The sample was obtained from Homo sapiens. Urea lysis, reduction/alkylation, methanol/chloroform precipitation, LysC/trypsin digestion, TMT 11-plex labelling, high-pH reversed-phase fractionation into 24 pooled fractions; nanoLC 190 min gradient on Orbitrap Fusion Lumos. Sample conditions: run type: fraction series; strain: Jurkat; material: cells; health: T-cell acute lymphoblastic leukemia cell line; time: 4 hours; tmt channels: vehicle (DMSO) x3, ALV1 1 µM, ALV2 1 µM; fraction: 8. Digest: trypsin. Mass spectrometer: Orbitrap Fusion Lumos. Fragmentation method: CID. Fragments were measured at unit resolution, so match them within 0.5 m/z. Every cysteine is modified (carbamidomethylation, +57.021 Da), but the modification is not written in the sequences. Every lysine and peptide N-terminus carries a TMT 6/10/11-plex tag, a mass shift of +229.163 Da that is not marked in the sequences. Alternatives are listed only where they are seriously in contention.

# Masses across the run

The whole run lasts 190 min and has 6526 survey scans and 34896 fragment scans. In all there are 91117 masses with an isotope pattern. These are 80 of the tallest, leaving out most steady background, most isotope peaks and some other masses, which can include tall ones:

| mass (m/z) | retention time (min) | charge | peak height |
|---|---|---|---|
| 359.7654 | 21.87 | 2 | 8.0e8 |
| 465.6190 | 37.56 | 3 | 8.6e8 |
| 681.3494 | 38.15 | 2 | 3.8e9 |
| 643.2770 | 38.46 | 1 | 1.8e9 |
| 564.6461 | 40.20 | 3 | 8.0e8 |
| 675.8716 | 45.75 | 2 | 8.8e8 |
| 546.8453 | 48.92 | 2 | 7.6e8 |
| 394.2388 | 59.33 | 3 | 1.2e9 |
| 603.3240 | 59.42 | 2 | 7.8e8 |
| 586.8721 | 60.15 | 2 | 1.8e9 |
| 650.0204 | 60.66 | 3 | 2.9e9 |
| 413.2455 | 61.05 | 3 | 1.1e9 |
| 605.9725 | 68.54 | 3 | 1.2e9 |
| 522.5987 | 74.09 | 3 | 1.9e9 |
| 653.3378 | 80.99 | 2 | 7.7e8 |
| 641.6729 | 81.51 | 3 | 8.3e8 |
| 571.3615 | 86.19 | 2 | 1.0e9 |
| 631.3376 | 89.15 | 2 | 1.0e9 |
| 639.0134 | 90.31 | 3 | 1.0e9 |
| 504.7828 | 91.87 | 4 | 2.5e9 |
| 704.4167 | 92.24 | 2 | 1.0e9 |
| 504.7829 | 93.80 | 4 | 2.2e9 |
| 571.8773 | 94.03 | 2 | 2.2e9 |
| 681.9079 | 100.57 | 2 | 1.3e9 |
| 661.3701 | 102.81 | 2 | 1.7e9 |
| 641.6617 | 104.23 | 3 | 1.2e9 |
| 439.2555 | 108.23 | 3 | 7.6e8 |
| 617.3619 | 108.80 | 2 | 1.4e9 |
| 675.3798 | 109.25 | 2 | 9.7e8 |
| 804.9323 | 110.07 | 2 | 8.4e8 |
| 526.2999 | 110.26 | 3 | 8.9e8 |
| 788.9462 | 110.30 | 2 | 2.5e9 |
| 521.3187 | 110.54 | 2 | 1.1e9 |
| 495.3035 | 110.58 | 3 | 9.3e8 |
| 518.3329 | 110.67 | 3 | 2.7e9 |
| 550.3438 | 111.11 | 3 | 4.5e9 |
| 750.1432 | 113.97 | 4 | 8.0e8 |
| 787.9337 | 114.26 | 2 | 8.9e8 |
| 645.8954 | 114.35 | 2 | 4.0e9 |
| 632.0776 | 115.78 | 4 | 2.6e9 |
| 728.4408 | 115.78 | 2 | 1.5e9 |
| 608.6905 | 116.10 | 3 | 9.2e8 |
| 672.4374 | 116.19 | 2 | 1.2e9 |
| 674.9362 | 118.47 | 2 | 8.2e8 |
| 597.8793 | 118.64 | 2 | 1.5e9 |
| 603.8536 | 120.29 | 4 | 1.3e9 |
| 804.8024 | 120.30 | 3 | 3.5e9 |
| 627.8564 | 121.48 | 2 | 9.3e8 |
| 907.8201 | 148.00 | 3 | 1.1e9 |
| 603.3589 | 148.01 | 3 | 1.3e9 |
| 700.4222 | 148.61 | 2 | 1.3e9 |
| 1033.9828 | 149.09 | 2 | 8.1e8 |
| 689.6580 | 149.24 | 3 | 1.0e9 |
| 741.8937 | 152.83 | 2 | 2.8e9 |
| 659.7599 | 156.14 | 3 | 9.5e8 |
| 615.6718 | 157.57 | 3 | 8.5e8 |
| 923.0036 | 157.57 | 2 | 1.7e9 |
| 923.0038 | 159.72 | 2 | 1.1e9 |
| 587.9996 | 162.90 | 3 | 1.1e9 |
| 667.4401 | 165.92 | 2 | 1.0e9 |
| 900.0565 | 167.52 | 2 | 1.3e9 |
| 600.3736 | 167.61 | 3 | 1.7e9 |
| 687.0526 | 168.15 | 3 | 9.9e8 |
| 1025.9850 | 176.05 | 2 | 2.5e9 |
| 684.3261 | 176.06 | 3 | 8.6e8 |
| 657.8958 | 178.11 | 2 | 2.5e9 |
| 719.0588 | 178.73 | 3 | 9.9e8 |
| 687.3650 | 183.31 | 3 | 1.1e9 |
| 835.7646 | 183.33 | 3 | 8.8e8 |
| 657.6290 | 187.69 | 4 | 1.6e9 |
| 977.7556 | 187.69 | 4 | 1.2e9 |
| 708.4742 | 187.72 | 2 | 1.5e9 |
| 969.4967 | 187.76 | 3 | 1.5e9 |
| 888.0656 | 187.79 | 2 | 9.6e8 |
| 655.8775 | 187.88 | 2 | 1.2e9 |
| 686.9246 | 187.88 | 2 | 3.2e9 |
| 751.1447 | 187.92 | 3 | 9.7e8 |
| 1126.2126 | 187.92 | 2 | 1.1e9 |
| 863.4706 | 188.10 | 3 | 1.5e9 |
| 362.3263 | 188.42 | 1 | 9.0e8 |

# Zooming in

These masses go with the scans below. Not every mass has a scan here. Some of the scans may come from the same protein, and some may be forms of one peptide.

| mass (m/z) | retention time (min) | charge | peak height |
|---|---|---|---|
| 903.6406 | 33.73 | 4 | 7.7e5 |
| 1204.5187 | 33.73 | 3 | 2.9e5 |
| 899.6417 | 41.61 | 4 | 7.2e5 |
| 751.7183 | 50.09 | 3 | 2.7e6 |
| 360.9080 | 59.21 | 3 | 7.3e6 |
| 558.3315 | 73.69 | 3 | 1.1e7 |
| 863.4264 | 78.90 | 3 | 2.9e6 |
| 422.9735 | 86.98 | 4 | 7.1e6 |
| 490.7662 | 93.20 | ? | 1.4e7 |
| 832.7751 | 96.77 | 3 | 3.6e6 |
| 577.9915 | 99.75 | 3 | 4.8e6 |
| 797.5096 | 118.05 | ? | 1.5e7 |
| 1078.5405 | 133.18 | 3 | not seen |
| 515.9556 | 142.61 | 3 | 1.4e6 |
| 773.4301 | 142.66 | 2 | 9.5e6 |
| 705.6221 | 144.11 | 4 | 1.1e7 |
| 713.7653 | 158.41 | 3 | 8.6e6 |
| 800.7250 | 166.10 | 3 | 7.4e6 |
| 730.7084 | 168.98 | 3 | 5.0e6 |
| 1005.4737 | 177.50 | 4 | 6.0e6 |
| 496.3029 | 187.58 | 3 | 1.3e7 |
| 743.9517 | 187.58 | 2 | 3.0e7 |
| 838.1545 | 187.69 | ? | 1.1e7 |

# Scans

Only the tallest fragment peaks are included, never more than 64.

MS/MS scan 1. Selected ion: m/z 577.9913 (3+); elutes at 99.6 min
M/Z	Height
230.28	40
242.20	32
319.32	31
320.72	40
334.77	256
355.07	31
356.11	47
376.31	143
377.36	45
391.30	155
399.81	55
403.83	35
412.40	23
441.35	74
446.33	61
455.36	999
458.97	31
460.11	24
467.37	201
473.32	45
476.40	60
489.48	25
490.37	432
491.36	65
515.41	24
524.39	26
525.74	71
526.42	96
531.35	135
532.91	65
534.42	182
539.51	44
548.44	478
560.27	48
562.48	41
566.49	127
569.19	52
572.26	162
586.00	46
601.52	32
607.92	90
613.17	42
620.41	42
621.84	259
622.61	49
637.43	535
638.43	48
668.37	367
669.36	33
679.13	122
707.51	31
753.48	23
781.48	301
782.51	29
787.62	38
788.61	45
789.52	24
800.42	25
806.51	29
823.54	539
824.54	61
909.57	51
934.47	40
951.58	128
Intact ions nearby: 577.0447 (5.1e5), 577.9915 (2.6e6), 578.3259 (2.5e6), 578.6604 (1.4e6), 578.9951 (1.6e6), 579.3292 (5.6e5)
Putative peptide: VSDHIQWFNK
Chance of being right: 99%
Other possibilities: n/a
Annotated peaks:
334.77  b4²⁺
376.31  y1
377.36  y1+i
391.30  b5²⁺
455.36  b6²⁺
473.32  y2-NH3
476.40  y5²⁺
490.37  y2
491.36  y2+i
531.35  b3
532.91  y6²⁺
548.44  b7²⁺
572.26  prec-H2O³⁺
601.52  y7²⁺
620.41  y3-NH3
621.84  b8²⁺
637.43  y3
638.43  y3+i
668.37  b4
669.36  b4+i
679.13  b9²⁺
781.48  b5
782.51  b5+i
806.51  y4-NH3
823.54  y4
824.54  y4+i
909.57  b6
951.58  y5

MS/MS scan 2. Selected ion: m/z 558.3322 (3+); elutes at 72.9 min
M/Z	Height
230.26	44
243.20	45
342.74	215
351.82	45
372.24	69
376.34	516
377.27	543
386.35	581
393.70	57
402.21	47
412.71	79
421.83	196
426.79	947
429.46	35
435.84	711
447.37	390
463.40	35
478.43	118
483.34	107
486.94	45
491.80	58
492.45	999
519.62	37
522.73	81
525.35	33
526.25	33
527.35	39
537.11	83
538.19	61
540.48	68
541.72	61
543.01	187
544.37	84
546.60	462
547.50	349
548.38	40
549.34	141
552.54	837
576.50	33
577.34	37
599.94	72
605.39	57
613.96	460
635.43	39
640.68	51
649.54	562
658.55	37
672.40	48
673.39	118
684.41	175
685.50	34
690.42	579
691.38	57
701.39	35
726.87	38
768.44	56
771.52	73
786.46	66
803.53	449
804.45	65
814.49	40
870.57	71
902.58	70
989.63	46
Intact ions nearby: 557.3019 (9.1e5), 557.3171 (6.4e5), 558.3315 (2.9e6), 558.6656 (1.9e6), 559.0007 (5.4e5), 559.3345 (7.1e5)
Putative peptide: FVAHSVLENAK
Chance of being right: 98%
Other possibilities: n/a
Annotated peaks:
342.74  b4²⁺
376.34  y1
377.27  b1
386.35  b5²⁺
402.21  y5²⁺
426.79  b6-H2O²⁺
435.84  b6²⁺
447.37  y2
483.34  b7-H2O²⁺
492.45  b7²⁺
544.37  y3-NH3
552.54  prec-H2O³⁺
613.96  b9²⁺
649.54  b10²⁺
672.40  y4-H2O
673.39  y4-NH3
684.41  b4
685.50  b4+i
690.42  y4
691.38  y4+i
771.52  b5
786.46  y5-NH3
803.53  y5
804.45  y5+i
870.57  b6
902.58  y6
989.63  y7

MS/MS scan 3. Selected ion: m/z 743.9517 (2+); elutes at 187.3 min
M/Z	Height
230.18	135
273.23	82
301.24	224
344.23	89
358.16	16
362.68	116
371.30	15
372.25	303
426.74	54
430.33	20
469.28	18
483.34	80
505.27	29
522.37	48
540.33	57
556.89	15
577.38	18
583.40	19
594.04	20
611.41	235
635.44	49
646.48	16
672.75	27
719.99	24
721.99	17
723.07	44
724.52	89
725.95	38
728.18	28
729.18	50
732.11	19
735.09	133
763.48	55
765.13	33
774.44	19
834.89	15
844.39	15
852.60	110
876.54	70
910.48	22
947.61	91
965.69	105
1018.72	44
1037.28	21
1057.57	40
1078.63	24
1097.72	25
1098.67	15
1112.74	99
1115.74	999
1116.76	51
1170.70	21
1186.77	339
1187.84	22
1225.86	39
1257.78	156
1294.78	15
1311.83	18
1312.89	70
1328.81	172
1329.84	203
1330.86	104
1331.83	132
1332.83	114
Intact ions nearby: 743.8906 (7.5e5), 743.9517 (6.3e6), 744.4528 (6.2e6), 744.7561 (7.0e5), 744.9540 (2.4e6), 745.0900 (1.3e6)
Putative peptide: AAPAALQLFLSR
Chance of being right: 99%
Other possibilities: n/a
Annotated peaks:
273.23  a1
301.24  b1
344.23  a2
372.25  b2
505.27  y4-NH3
540.33  b4
594.04  y11²⁺
611.41  b5
635.44  y5
724.52  b6
735.09  prec-H2O²⁺
763.48  y6
852.60  b7
876.54  y7
947.61  y8
965.69  b8
1018.72  y9
1097.72  y10-H2O
1112.74  b9
1115.74  y10
1116.76  y10+i
1186.77  y11
1187.84  y11+i
1225.86  b10
1294.78  b11-H2O
1312.89  b11

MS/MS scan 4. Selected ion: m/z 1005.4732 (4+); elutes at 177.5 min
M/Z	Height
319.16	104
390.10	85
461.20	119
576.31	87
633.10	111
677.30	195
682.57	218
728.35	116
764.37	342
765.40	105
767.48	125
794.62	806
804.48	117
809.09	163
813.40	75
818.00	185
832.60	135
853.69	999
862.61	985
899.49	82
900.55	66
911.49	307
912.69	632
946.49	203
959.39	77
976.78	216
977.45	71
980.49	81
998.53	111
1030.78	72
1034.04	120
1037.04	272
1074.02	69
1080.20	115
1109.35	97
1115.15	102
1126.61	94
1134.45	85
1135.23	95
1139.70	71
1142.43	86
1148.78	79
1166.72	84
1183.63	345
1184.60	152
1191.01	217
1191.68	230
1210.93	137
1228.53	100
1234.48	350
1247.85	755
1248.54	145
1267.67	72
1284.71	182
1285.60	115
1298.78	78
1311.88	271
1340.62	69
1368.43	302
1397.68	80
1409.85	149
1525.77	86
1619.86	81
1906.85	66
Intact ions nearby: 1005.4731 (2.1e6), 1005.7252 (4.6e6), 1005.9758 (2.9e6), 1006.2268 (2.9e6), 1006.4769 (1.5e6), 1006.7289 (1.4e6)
Putative peptide: STST[Phospho]PNVHMVSTTAPMDSNLIQLTGQSFSTDAAGSR
Chance of being right: 25%
Other possibilities: STSTPNVHMVS[Phospho]TTAPMDSNLIQLTGQSFSTDAAGSR (confidence 25%); STS[Phospho]TPNVHMVSTTAPMDSNLIQLTGQSFSTDAAGSR (confidence 15%); STSTPNVHMVST[Phospho]TAPMDSNLIQLTGQSFSTDAAGSR (confidence 10%)
Too few site-determining ions to place the modification firmly.
Annotated peaks, taking the likeliest candidate:
319.16  y3
461.20  y5
576.31  y6
633.10  b9²⁺
677.30  y7
682.57  b10²⁺
764.37  y8
813.40  b14-H3PO4²⁺
862.61  b14²⁺
911.49  y9
977.45  y19²⁺
980.49  y10-H2O
998.53  y10
1034.04  b17²⁺
1126.61  y11
1134.45  b19²⁺
1142.43  b20-H3PO4²⁺
1148.78  y22²⁺
1183.63  y12
1184.60  y12+i
1191.01  b20²⁺
1234.48  y24²⁺
1247.85  b21²⁺
1267.67  y13-NH3
1284.71  y13
1285.60  y13+i
1311.88  b22²⁺
1368.43  b23²⁺
1397.68  y14
1409.85  b24-H2O²⁺
1525.77  y15

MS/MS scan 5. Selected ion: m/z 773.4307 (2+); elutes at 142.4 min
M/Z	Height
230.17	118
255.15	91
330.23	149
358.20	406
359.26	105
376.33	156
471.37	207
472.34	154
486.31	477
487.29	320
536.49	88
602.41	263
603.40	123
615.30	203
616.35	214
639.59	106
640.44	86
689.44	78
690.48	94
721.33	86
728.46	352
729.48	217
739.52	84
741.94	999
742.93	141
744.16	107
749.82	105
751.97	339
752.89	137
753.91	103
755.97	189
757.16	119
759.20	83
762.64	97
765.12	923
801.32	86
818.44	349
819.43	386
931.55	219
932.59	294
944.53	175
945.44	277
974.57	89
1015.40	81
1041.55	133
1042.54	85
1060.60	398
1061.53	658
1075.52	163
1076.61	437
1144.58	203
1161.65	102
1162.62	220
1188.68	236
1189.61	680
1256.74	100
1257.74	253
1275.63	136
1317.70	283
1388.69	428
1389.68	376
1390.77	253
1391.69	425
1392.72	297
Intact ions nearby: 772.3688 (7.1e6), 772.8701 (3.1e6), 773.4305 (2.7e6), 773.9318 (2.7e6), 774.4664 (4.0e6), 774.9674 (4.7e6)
Putative peptide: QLMSELETLPR
Chance of being right: 99%
Other possibilities: n/a
Annotated peaks:
255.15  y2-NH3
330.23  a1
358.20  b1
359.26  b1+i
471.37  b2
486.31  y4
602.41  b3
603.40  b3+i
615.30  y5
689.44  b4
728.46  y6
729.48  y6+i
818.44  b5
931.55  b6
944.53  y8
1060.60  b7
1075.52  y9
1144.58  b8-NH3
1161.65  b8
1188.68  y10
1256.74  b9-H2O
1257.74  b9-NH3

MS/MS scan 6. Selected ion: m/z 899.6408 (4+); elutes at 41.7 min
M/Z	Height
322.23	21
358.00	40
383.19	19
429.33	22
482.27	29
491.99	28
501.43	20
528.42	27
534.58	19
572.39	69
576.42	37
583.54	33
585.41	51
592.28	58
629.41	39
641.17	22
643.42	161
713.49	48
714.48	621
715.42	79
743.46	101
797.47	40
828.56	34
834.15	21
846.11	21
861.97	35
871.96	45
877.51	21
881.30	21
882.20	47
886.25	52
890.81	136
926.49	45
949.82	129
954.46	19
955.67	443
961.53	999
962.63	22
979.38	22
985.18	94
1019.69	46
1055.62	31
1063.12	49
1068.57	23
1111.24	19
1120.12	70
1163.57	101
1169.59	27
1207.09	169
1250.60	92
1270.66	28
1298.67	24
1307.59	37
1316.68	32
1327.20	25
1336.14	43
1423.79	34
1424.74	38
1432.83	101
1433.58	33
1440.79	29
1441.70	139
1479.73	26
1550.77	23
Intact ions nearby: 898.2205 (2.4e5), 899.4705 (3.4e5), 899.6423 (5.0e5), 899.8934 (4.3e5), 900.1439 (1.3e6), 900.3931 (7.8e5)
Putative peptide: SLAAAAPNGNSSSNSWEEGSSGSSSDEEHGGGGMR
Chance of being right: 99%
Other possibilities: n/a
Annotated peaks:
501.43  b3
572.39  b4
643.42  b5
714.48  b6
715.42  b6+i
797.47  y17²⁺
861.97  y18²⁺
926.49  y19²⁺
955.67  y29-H2O³⁺
961.53  y29³⁺
985.18  y30³⁺
1019.69  y20²⁺
1063.12  y21²⁺
1120.12  y22²⁺
1163.57  y23²⁺
1207.09  y24²⁺
1250.60  y25²⁺
1270.66  b12
1307.59  y26²⁺
1336.14  y27²⁺
1432.83  y29-H2O²⁺
1441.70  y29²⁺

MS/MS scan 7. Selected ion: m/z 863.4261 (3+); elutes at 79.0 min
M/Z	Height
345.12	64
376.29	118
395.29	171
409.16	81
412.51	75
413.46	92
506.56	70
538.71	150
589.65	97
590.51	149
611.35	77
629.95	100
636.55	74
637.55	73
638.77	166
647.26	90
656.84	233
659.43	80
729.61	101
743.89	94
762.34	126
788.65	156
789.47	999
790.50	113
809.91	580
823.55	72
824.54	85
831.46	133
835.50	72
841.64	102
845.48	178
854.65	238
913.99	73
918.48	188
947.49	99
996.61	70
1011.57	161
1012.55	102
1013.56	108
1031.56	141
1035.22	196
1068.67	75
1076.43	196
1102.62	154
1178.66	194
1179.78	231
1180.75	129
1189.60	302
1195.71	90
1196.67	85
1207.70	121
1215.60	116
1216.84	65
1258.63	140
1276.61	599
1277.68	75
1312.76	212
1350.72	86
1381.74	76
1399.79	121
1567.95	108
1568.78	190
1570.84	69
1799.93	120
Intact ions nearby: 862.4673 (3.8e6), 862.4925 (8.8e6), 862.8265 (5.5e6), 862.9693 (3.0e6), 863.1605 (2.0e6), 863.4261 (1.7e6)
Putative peptide: CQEN[Deamidated]GQELSPIALEPGPEPHR
Chance of being right: 98%
Other possibilities: n/a
Annotated peaks:
395.29  y7²⁺
409.16  y3
647.26  b3
656.84  y12²⁺
743.89  b11²⁺
762.34  b4
789.47  y7
790.50  y7+i
913.99  y17²⁺
918.48  y8
947.49  b6
1013.56  y9-H2O
1031.56  y9
1076.43  b7
1102.62  y10
1189.60  b8
1207.70  b20²⁺
1215.60  y11
1258.63  b9-H2O
1276.61  b9
1277.68  b9+i
1312.76  y12
1381.74  y13-H2O
1399.79  y13
1799.93  b14

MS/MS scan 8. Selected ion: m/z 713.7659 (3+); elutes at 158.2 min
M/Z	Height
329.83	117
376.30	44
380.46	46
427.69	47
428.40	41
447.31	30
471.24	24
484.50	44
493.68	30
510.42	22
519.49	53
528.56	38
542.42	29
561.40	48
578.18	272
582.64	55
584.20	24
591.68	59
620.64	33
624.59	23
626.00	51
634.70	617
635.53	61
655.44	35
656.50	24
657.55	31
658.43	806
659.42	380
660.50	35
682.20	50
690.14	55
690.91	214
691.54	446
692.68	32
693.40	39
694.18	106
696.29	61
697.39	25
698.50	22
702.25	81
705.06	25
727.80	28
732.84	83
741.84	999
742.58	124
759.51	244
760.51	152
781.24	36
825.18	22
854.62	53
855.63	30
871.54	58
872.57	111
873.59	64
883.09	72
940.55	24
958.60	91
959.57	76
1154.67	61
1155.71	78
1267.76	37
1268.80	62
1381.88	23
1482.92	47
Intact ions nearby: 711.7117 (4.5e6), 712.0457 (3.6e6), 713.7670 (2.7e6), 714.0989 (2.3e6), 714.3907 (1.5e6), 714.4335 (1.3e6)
Putative peptide: IAQLSESPVILTPNAK
Chance of being right: 99%
Other possibilities: n/a
Annotated peaks:
329.83  y4²⁺
376.30  y1
447.31  y2
542.42  b3
561.40  y3
578.18  b9²⁺
634.70  b10²⁺ or y10²⁺
655.44  b4
658.43  y4
659.42  y4+i
732.84  b12-H2O²⁺ or b12-NH3²⁺
741.84  b12²⁺
742.58  b5
759.51  y5
760.51  y5+i
871.54  b6
872.57  y6
940.55  b7-H2O
958.60  b7
1154.67  b9
1267.76  b10
1268.80  y10

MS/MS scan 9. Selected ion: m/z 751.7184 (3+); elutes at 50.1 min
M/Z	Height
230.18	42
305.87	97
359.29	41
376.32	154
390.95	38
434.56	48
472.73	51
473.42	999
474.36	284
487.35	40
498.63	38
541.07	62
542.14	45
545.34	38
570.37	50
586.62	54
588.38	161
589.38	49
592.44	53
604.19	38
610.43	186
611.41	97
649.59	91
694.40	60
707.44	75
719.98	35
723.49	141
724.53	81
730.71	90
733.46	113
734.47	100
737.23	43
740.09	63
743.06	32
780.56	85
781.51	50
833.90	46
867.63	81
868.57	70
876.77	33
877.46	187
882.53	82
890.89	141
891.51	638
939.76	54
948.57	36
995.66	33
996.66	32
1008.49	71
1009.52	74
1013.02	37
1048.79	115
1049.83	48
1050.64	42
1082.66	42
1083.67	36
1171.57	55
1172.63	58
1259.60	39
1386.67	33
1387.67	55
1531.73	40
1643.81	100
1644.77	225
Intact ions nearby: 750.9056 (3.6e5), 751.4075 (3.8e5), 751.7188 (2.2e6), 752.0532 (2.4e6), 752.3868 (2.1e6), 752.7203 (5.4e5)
Putative peptide: EQTYPCYSGASGLHPK
Chance of being right: 99%
Other possibilities: n/a
Annotated peaks:
305.87  y3²⁺
376.32  y1
390.95  y5²⁺
434.56  y6²⁺
473.42  y2
474.36  y2+i
487.35  b2
498.63  y8²⁺
570.37  b3-H2O
588.38  b3
589.38  b3+i
592.44  y3-H2O
610.43  y3
611.41  y3+i
649.59  b9-H2O²⁺
723.49  y4
724.53  y4+i
733.46  b4-H2O
743.06  y12-H2O²⁺
780.56  y5
781.51  y5+i
867.63  y6
890.89  b14²⁺
995.66  y8
1008.49  b6
1082.66  y9
1083.67  y9+i
1171.57  b7
1386.67  b10
1643.81  b13

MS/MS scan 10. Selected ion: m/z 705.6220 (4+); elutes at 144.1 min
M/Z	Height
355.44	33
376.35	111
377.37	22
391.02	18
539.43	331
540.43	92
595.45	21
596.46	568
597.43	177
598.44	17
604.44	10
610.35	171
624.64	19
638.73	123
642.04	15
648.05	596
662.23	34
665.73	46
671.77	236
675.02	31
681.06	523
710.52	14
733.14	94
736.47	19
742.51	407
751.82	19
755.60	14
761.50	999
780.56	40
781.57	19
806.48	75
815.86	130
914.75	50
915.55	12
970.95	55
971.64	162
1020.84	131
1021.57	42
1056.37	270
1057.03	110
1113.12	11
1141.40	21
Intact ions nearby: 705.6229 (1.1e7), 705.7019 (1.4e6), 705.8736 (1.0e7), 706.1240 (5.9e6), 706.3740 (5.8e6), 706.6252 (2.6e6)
Putative peptide: TIFCLTCSPHHEDLVAIGYK
Chance of being right: 90%
Other possibilities: n/a
Annotated peaks:
355.44  y4²⁺
376.35  y1
377.37  y1+i
539.43  y2
540.43  y2+i
596.46  y3
597.43  y3+i
610.35  b13³⁺
648.05  b14³⁺
681.06  b15³⁺
742.51  b17³⁺
761.50  b18³⁺
780.56  y5
781.57  y5+i
815.86  b19³⁺
914.75  b13²⁺
970.95  b14²⁺
1020.84  b15²⁺
1056.37  b16²⁺
1141.40  b18²⁺

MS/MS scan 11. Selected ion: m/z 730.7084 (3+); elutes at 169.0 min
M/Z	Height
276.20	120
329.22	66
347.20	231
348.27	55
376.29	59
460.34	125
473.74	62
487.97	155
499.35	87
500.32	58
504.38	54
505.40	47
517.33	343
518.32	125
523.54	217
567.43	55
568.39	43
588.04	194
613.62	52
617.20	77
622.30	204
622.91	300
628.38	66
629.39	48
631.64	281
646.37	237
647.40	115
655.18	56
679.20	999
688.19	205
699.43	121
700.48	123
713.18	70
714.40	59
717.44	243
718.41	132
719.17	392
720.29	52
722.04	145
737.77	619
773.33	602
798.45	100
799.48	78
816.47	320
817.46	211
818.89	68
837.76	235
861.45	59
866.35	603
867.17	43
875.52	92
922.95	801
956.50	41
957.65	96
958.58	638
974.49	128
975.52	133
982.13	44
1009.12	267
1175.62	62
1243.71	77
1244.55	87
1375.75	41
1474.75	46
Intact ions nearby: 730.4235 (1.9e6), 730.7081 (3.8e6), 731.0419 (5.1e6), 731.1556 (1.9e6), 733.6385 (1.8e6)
Putative peptide: DTN[Deamidated]GENIAESLVAEGLATR
Chance of being right: 60%
Other possibilities: DTNGEN[Deamidated]IAESLVAEGLATR (confidence 40%)
Too few site-determining ions to place the modification firmly.
Annotated peaks, taking the likeliest candidate:
276.20  y2
329.22  y3-H2O
347.20  y3
460.34  y4
487.97  b7²⁺
499.35  y5-H2O
517.33  y5
518.32  y5+i
588.04  b9²⁺
622.30  b10-H2O²⁺
628.38  y6-H2O
631.64  b10²⁺
646.37  y6
647.40  y6+i
688.19  b11²⁺
699.43  y7-H2O
700.48  y7-NH3
717.44  y7
718.41  y7+i
737.77  b12²⁺
773.33  b13²⁺
798.45  y8-H2O
816.47  y8
817.46  y8+i
837.76  b14²⁺
861.45  b6
866.35  b15²⁺
922.95  b16²⁺
956.50  b7-H2O
974.49  b7
1244.55  b10-NH3

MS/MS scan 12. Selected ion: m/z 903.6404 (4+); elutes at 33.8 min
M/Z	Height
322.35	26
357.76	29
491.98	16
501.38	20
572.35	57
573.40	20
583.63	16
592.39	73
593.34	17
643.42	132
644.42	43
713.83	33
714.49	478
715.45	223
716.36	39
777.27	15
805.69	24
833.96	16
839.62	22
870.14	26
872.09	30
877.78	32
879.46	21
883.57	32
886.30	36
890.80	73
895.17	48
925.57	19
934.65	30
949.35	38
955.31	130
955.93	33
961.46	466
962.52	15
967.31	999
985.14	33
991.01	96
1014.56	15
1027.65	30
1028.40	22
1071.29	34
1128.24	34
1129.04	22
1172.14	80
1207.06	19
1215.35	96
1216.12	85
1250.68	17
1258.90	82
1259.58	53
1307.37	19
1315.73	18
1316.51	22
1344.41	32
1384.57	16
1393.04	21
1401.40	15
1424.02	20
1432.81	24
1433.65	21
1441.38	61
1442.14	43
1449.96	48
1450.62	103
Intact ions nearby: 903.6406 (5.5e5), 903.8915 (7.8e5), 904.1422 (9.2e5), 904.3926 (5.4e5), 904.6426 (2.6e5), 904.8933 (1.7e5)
Against scan 6, the neutral mass is about 16.00 Da heavier. Recurring here: scan 6's b3, b4, b5 and b6. Shifted by that mass, divided by the ion's charge: that scan's y18²⁺ to 870.14, y20²⁺ to 1027.65, y22²⁺ to 1128.24, y24²⁺ to 1215.35, y25²⁺ to 1258.90.
Putative peptide: SLAAAAPNGNSSSNSWEEGSSGSSSDEEHGGGGM[Oxidation]R
Chance of being right: 99%
Other possibilities: n/a
Annotated peaks:
501.38  b3
572.35  b4
573.40  b4+i
643.42  b5
644.42  b5+i
714.49  b6
715.45  b6+i
870.14  y18²⁺
925.57  b8
1027.65  y20²⁺
1128.24  y22²⁺
1215.35  y24²⁺
1258.90  y25²⁺

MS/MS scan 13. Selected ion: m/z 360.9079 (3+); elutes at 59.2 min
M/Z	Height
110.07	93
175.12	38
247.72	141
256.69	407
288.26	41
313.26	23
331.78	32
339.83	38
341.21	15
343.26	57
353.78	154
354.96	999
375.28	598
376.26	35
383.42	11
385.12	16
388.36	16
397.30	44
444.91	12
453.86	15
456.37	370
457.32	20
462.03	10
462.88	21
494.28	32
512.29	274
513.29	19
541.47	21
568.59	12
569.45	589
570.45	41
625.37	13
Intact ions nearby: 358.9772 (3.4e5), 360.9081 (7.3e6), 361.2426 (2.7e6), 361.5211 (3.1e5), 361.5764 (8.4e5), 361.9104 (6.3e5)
Putative peptide: ILIHSLR
Chance of being right: 40%
Other possibilities: LLLHSLR (confidence 30%); ILLHSLR (confidence 30%)
The sequence fits with Ile and with Leu.
Annotated peaks, taking the likeliest candidate:
110.07  Imm-H
175.12  y1
247.72  y4-H2O²⁺
256.69  y4²⁺
288.26  y2
313.26  y5²⁺
343.26  b1
353.78  b4²⁺
354.96  prec-H2O³⁺
375.28  y3
376.26  y3+i
397.30  b5²⁺
456.37  b2
457.32  b2+i
494.28  y4-H2O
512.29  y4
513.29  y4+i
541.47  a3
569.45  b3
570.45  b3+i
625.37  y5

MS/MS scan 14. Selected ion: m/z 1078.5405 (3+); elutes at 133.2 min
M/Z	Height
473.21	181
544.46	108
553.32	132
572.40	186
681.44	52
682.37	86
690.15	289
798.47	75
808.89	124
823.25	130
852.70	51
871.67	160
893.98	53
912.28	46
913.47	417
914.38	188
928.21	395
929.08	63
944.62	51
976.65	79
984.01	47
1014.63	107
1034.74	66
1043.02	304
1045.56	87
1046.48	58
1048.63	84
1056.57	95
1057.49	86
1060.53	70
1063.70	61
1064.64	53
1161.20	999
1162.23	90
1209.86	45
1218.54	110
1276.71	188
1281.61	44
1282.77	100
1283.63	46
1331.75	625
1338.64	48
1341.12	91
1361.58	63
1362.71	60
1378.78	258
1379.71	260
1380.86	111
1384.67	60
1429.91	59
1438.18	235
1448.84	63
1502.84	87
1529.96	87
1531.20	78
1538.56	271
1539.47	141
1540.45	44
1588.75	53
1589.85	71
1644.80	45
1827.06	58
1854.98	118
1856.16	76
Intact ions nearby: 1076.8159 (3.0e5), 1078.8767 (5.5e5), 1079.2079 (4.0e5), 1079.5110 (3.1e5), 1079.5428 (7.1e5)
Putative peptide: ENVPENSRPATGYPLPPQIFN[Deamidated]ESQYR
Chance of being right: 65%
Other possibilities: ENVPEN[Deamidated]SRPATGYPLPPQIFNESQYR (confidence 25%)
Too few site-determining ions to place the modification firmly.
Annotated peaks, taking the likeliest candidate:
473.21  b2
544.46  a3
553.32  y4
572.40  b3
682.37  y5
798.47  b5
823.25  b13²⁺
871.67  b14²⁺
928.21  b15²⁺
976.65  b16²⁺
1057.49  y8
1161.20  y20²⁺
1218.54  y21²⁺
1276.71  b21²⁺
1282.77  y10
1283.63  y10+i
1331.75  y23²⁺
1341.12  b22²⁺
1379.71  y11
1380.86  y11+i
1384.67  b23²⁺
1438.18  y25²⁺
1448.84  b24²⁺
1589.85  y13
1644.80  b13
1854.98  b15
1856.16  b15+i

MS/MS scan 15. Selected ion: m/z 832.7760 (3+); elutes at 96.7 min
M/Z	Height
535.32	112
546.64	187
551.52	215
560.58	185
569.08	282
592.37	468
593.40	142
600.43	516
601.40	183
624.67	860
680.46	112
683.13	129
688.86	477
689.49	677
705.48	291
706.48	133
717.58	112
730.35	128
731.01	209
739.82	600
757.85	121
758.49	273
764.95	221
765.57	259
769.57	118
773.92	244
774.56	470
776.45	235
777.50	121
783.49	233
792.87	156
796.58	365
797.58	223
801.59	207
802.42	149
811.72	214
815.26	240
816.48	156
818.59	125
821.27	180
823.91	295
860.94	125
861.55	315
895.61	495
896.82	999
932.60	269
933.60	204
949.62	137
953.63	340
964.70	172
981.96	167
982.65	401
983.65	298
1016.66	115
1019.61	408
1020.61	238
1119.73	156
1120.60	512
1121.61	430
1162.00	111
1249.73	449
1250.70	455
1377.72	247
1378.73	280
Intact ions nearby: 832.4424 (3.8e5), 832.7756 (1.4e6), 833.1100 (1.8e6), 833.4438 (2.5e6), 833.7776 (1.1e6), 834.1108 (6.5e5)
Putative peptide: ELQPVVSHQETSVGALGSLCR
Chance of being right: 99%
Other possibilities: n/a
Annotated peaks:
535.32  y4
560.58  b8²⁺
592.37  y5
593.40  y5+i
600.43  b3
601.40  b3+i
624.67  b9²⁺
688.86  b10²⁺
705.48  y6
706.48  y6+i
739.82  b11²⁺
757.85  y14²⁺
776.45  y7
777.50  y7+i
796.58  b5
797.58  b5+i
801.59  y15²⁺
860.94  b14²⁺
895.61  b6
896.82  b15²⁺
932.60  y9
933.60  y9+i
982.65  b7
983.65  b7+i
1019.61  y10
1020.61  y10+i
1119.73  b8
1120.60  y11
1121.61  y11+i
1162.00  b20²⁺
1249.73  y12
1377.72  y13

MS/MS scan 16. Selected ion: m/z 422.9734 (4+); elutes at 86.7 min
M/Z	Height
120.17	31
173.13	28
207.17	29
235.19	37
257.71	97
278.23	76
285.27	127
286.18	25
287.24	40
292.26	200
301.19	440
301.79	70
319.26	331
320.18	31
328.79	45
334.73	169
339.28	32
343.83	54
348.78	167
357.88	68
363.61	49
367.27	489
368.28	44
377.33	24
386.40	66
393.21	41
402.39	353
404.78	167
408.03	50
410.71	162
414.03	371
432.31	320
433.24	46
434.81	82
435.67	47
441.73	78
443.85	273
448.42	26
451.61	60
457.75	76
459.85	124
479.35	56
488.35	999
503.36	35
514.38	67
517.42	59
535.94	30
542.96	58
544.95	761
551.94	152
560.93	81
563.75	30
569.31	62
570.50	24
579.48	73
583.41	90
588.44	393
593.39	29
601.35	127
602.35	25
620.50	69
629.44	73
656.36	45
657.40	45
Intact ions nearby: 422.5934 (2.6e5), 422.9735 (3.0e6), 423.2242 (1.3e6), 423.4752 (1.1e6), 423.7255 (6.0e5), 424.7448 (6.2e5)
Putative peptide: HFSLGDFSHLGSR
Chance of being right: 99%
Other possibilities: n/a
Annotated peaks:
120.17  Imm-F
257.71  b2²⁺
285.27  y5²⁺
319.26  y3
339.28  a1
367.27  b1
368.28  b1+i
402.39  y7²⁺
432.31  y4
433.24  y4+i
434.81  b6-H2O²⁺
443.85  b6²⁺
459.85  y8²⁺
488.35  y9²⁺
514.38  b2
544.95  y10²⁺
551.94  b8-H2O²⁺
560.93  b8²⁺
569.31  y5
570.50  y5+i
583.41  b3-H2O
588.44  y11²⁺
601.35  b3
602.35  b3+i
656.36  y6

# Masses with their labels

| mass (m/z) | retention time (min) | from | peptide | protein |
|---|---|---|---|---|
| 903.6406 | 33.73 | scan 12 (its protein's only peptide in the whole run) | SLAAAAPNGNSSSNSWEEGSSGSSSDEEHGGGGM[Oxidation]R | RCOR1 (rests on one peptide) |
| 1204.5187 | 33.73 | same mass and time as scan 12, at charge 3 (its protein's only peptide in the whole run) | SLAAAAPNGNSSSNSWEEGSSGSSSDEEHGGGGM[Oxidation]R | RCOR1 (rests on one peptide) |
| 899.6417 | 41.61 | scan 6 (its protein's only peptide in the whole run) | SLAAAAPNGNSSSNSWEEGSSGSSSDEEHGGGGMR | RCOR1 (rests on one peptide) |
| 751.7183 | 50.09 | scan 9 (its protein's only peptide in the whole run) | EQTYPCYSGASGLHPK | HIVEP2 (rests on one peptide) |
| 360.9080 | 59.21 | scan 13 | ILIHSLR (I or L uncertain) | CCDC22 (or a close relative) |
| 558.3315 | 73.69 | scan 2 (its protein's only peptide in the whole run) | FVAHSVLENAK | TRAF5 (rests on one peptide) |
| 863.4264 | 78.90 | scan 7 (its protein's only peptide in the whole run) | CQEN[Deamidated]GQELSPIALEPGPEPHR | USP19 (rests on one peptide) |
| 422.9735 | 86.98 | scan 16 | HFSLGDFSHLGSR | CARMIL2 |
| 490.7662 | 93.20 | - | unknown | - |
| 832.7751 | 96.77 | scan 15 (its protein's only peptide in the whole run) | ELQPVVSHQETSVGALGSLCR | PIMREG (rests on one peptide) |
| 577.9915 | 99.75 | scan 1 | VSDHIQWFNK | ARHGAP11A |
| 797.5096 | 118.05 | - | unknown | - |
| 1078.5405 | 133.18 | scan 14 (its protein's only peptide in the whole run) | ENVPENSRPATGYPLPPQIFN[Deamidated]ESQYR (site uncertain) | SH3BGRL (rests on one peptide) |
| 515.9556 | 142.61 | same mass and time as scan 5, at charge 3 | QLMSELETLPR | CCDC22 |
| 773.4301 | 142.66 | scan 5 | QLMSELETLPR | CCDC22 |
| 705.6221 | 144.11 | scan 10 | TIFCLTCSPHHEDLVAIGYK | GEMIN5 |
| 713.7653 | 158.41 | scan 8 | IAQLSESPVILTPNAK | ARHGAP11A |
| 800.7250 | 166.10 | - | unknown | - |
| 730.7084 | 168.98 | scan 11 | DTN[Deamidated]GENIAESLVAEGLATR (site uncertain) | SND1 |
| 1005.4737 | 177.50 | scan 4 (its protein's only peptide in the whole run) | STST[Phospho]PNVHMVSTTAPMDSNLIQLTGQSFSTDAAGSR (only a guess) | ARAF, if the peptide is right (rests on one peptide) |
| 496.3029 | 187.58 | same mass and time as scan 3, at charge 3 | AAPAALQLFLSR | CARMIL2 |
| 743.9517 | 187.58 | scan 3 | AAPAALQLFLSR | CARMIL2 |
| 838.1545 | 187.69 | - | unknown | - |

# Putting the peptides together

- Scans 1 and 8: 2 peptides of Rho GTPase-activating protein 11A (ARHGAP11A, Q6P4F7). These scans cover residues 312-327 and 807-816 of its 1023 residues.
- Scans 3 and 16: 2 peptides of Capping protein, Arp2/3 and myosin-I linker protein 2 (CARMIL2, Q6F5E8). These scans cover residues 192-204 and 449-460 of its 1435 residues.
- Scans 5 and 13: 2 peptides of Coiled-coil domain-containing protein 22 (CCDC22, O60826). These scans cover residues 7-13 and 476-486 of its 627 residues. 1 of the peptides could also come from a close relative.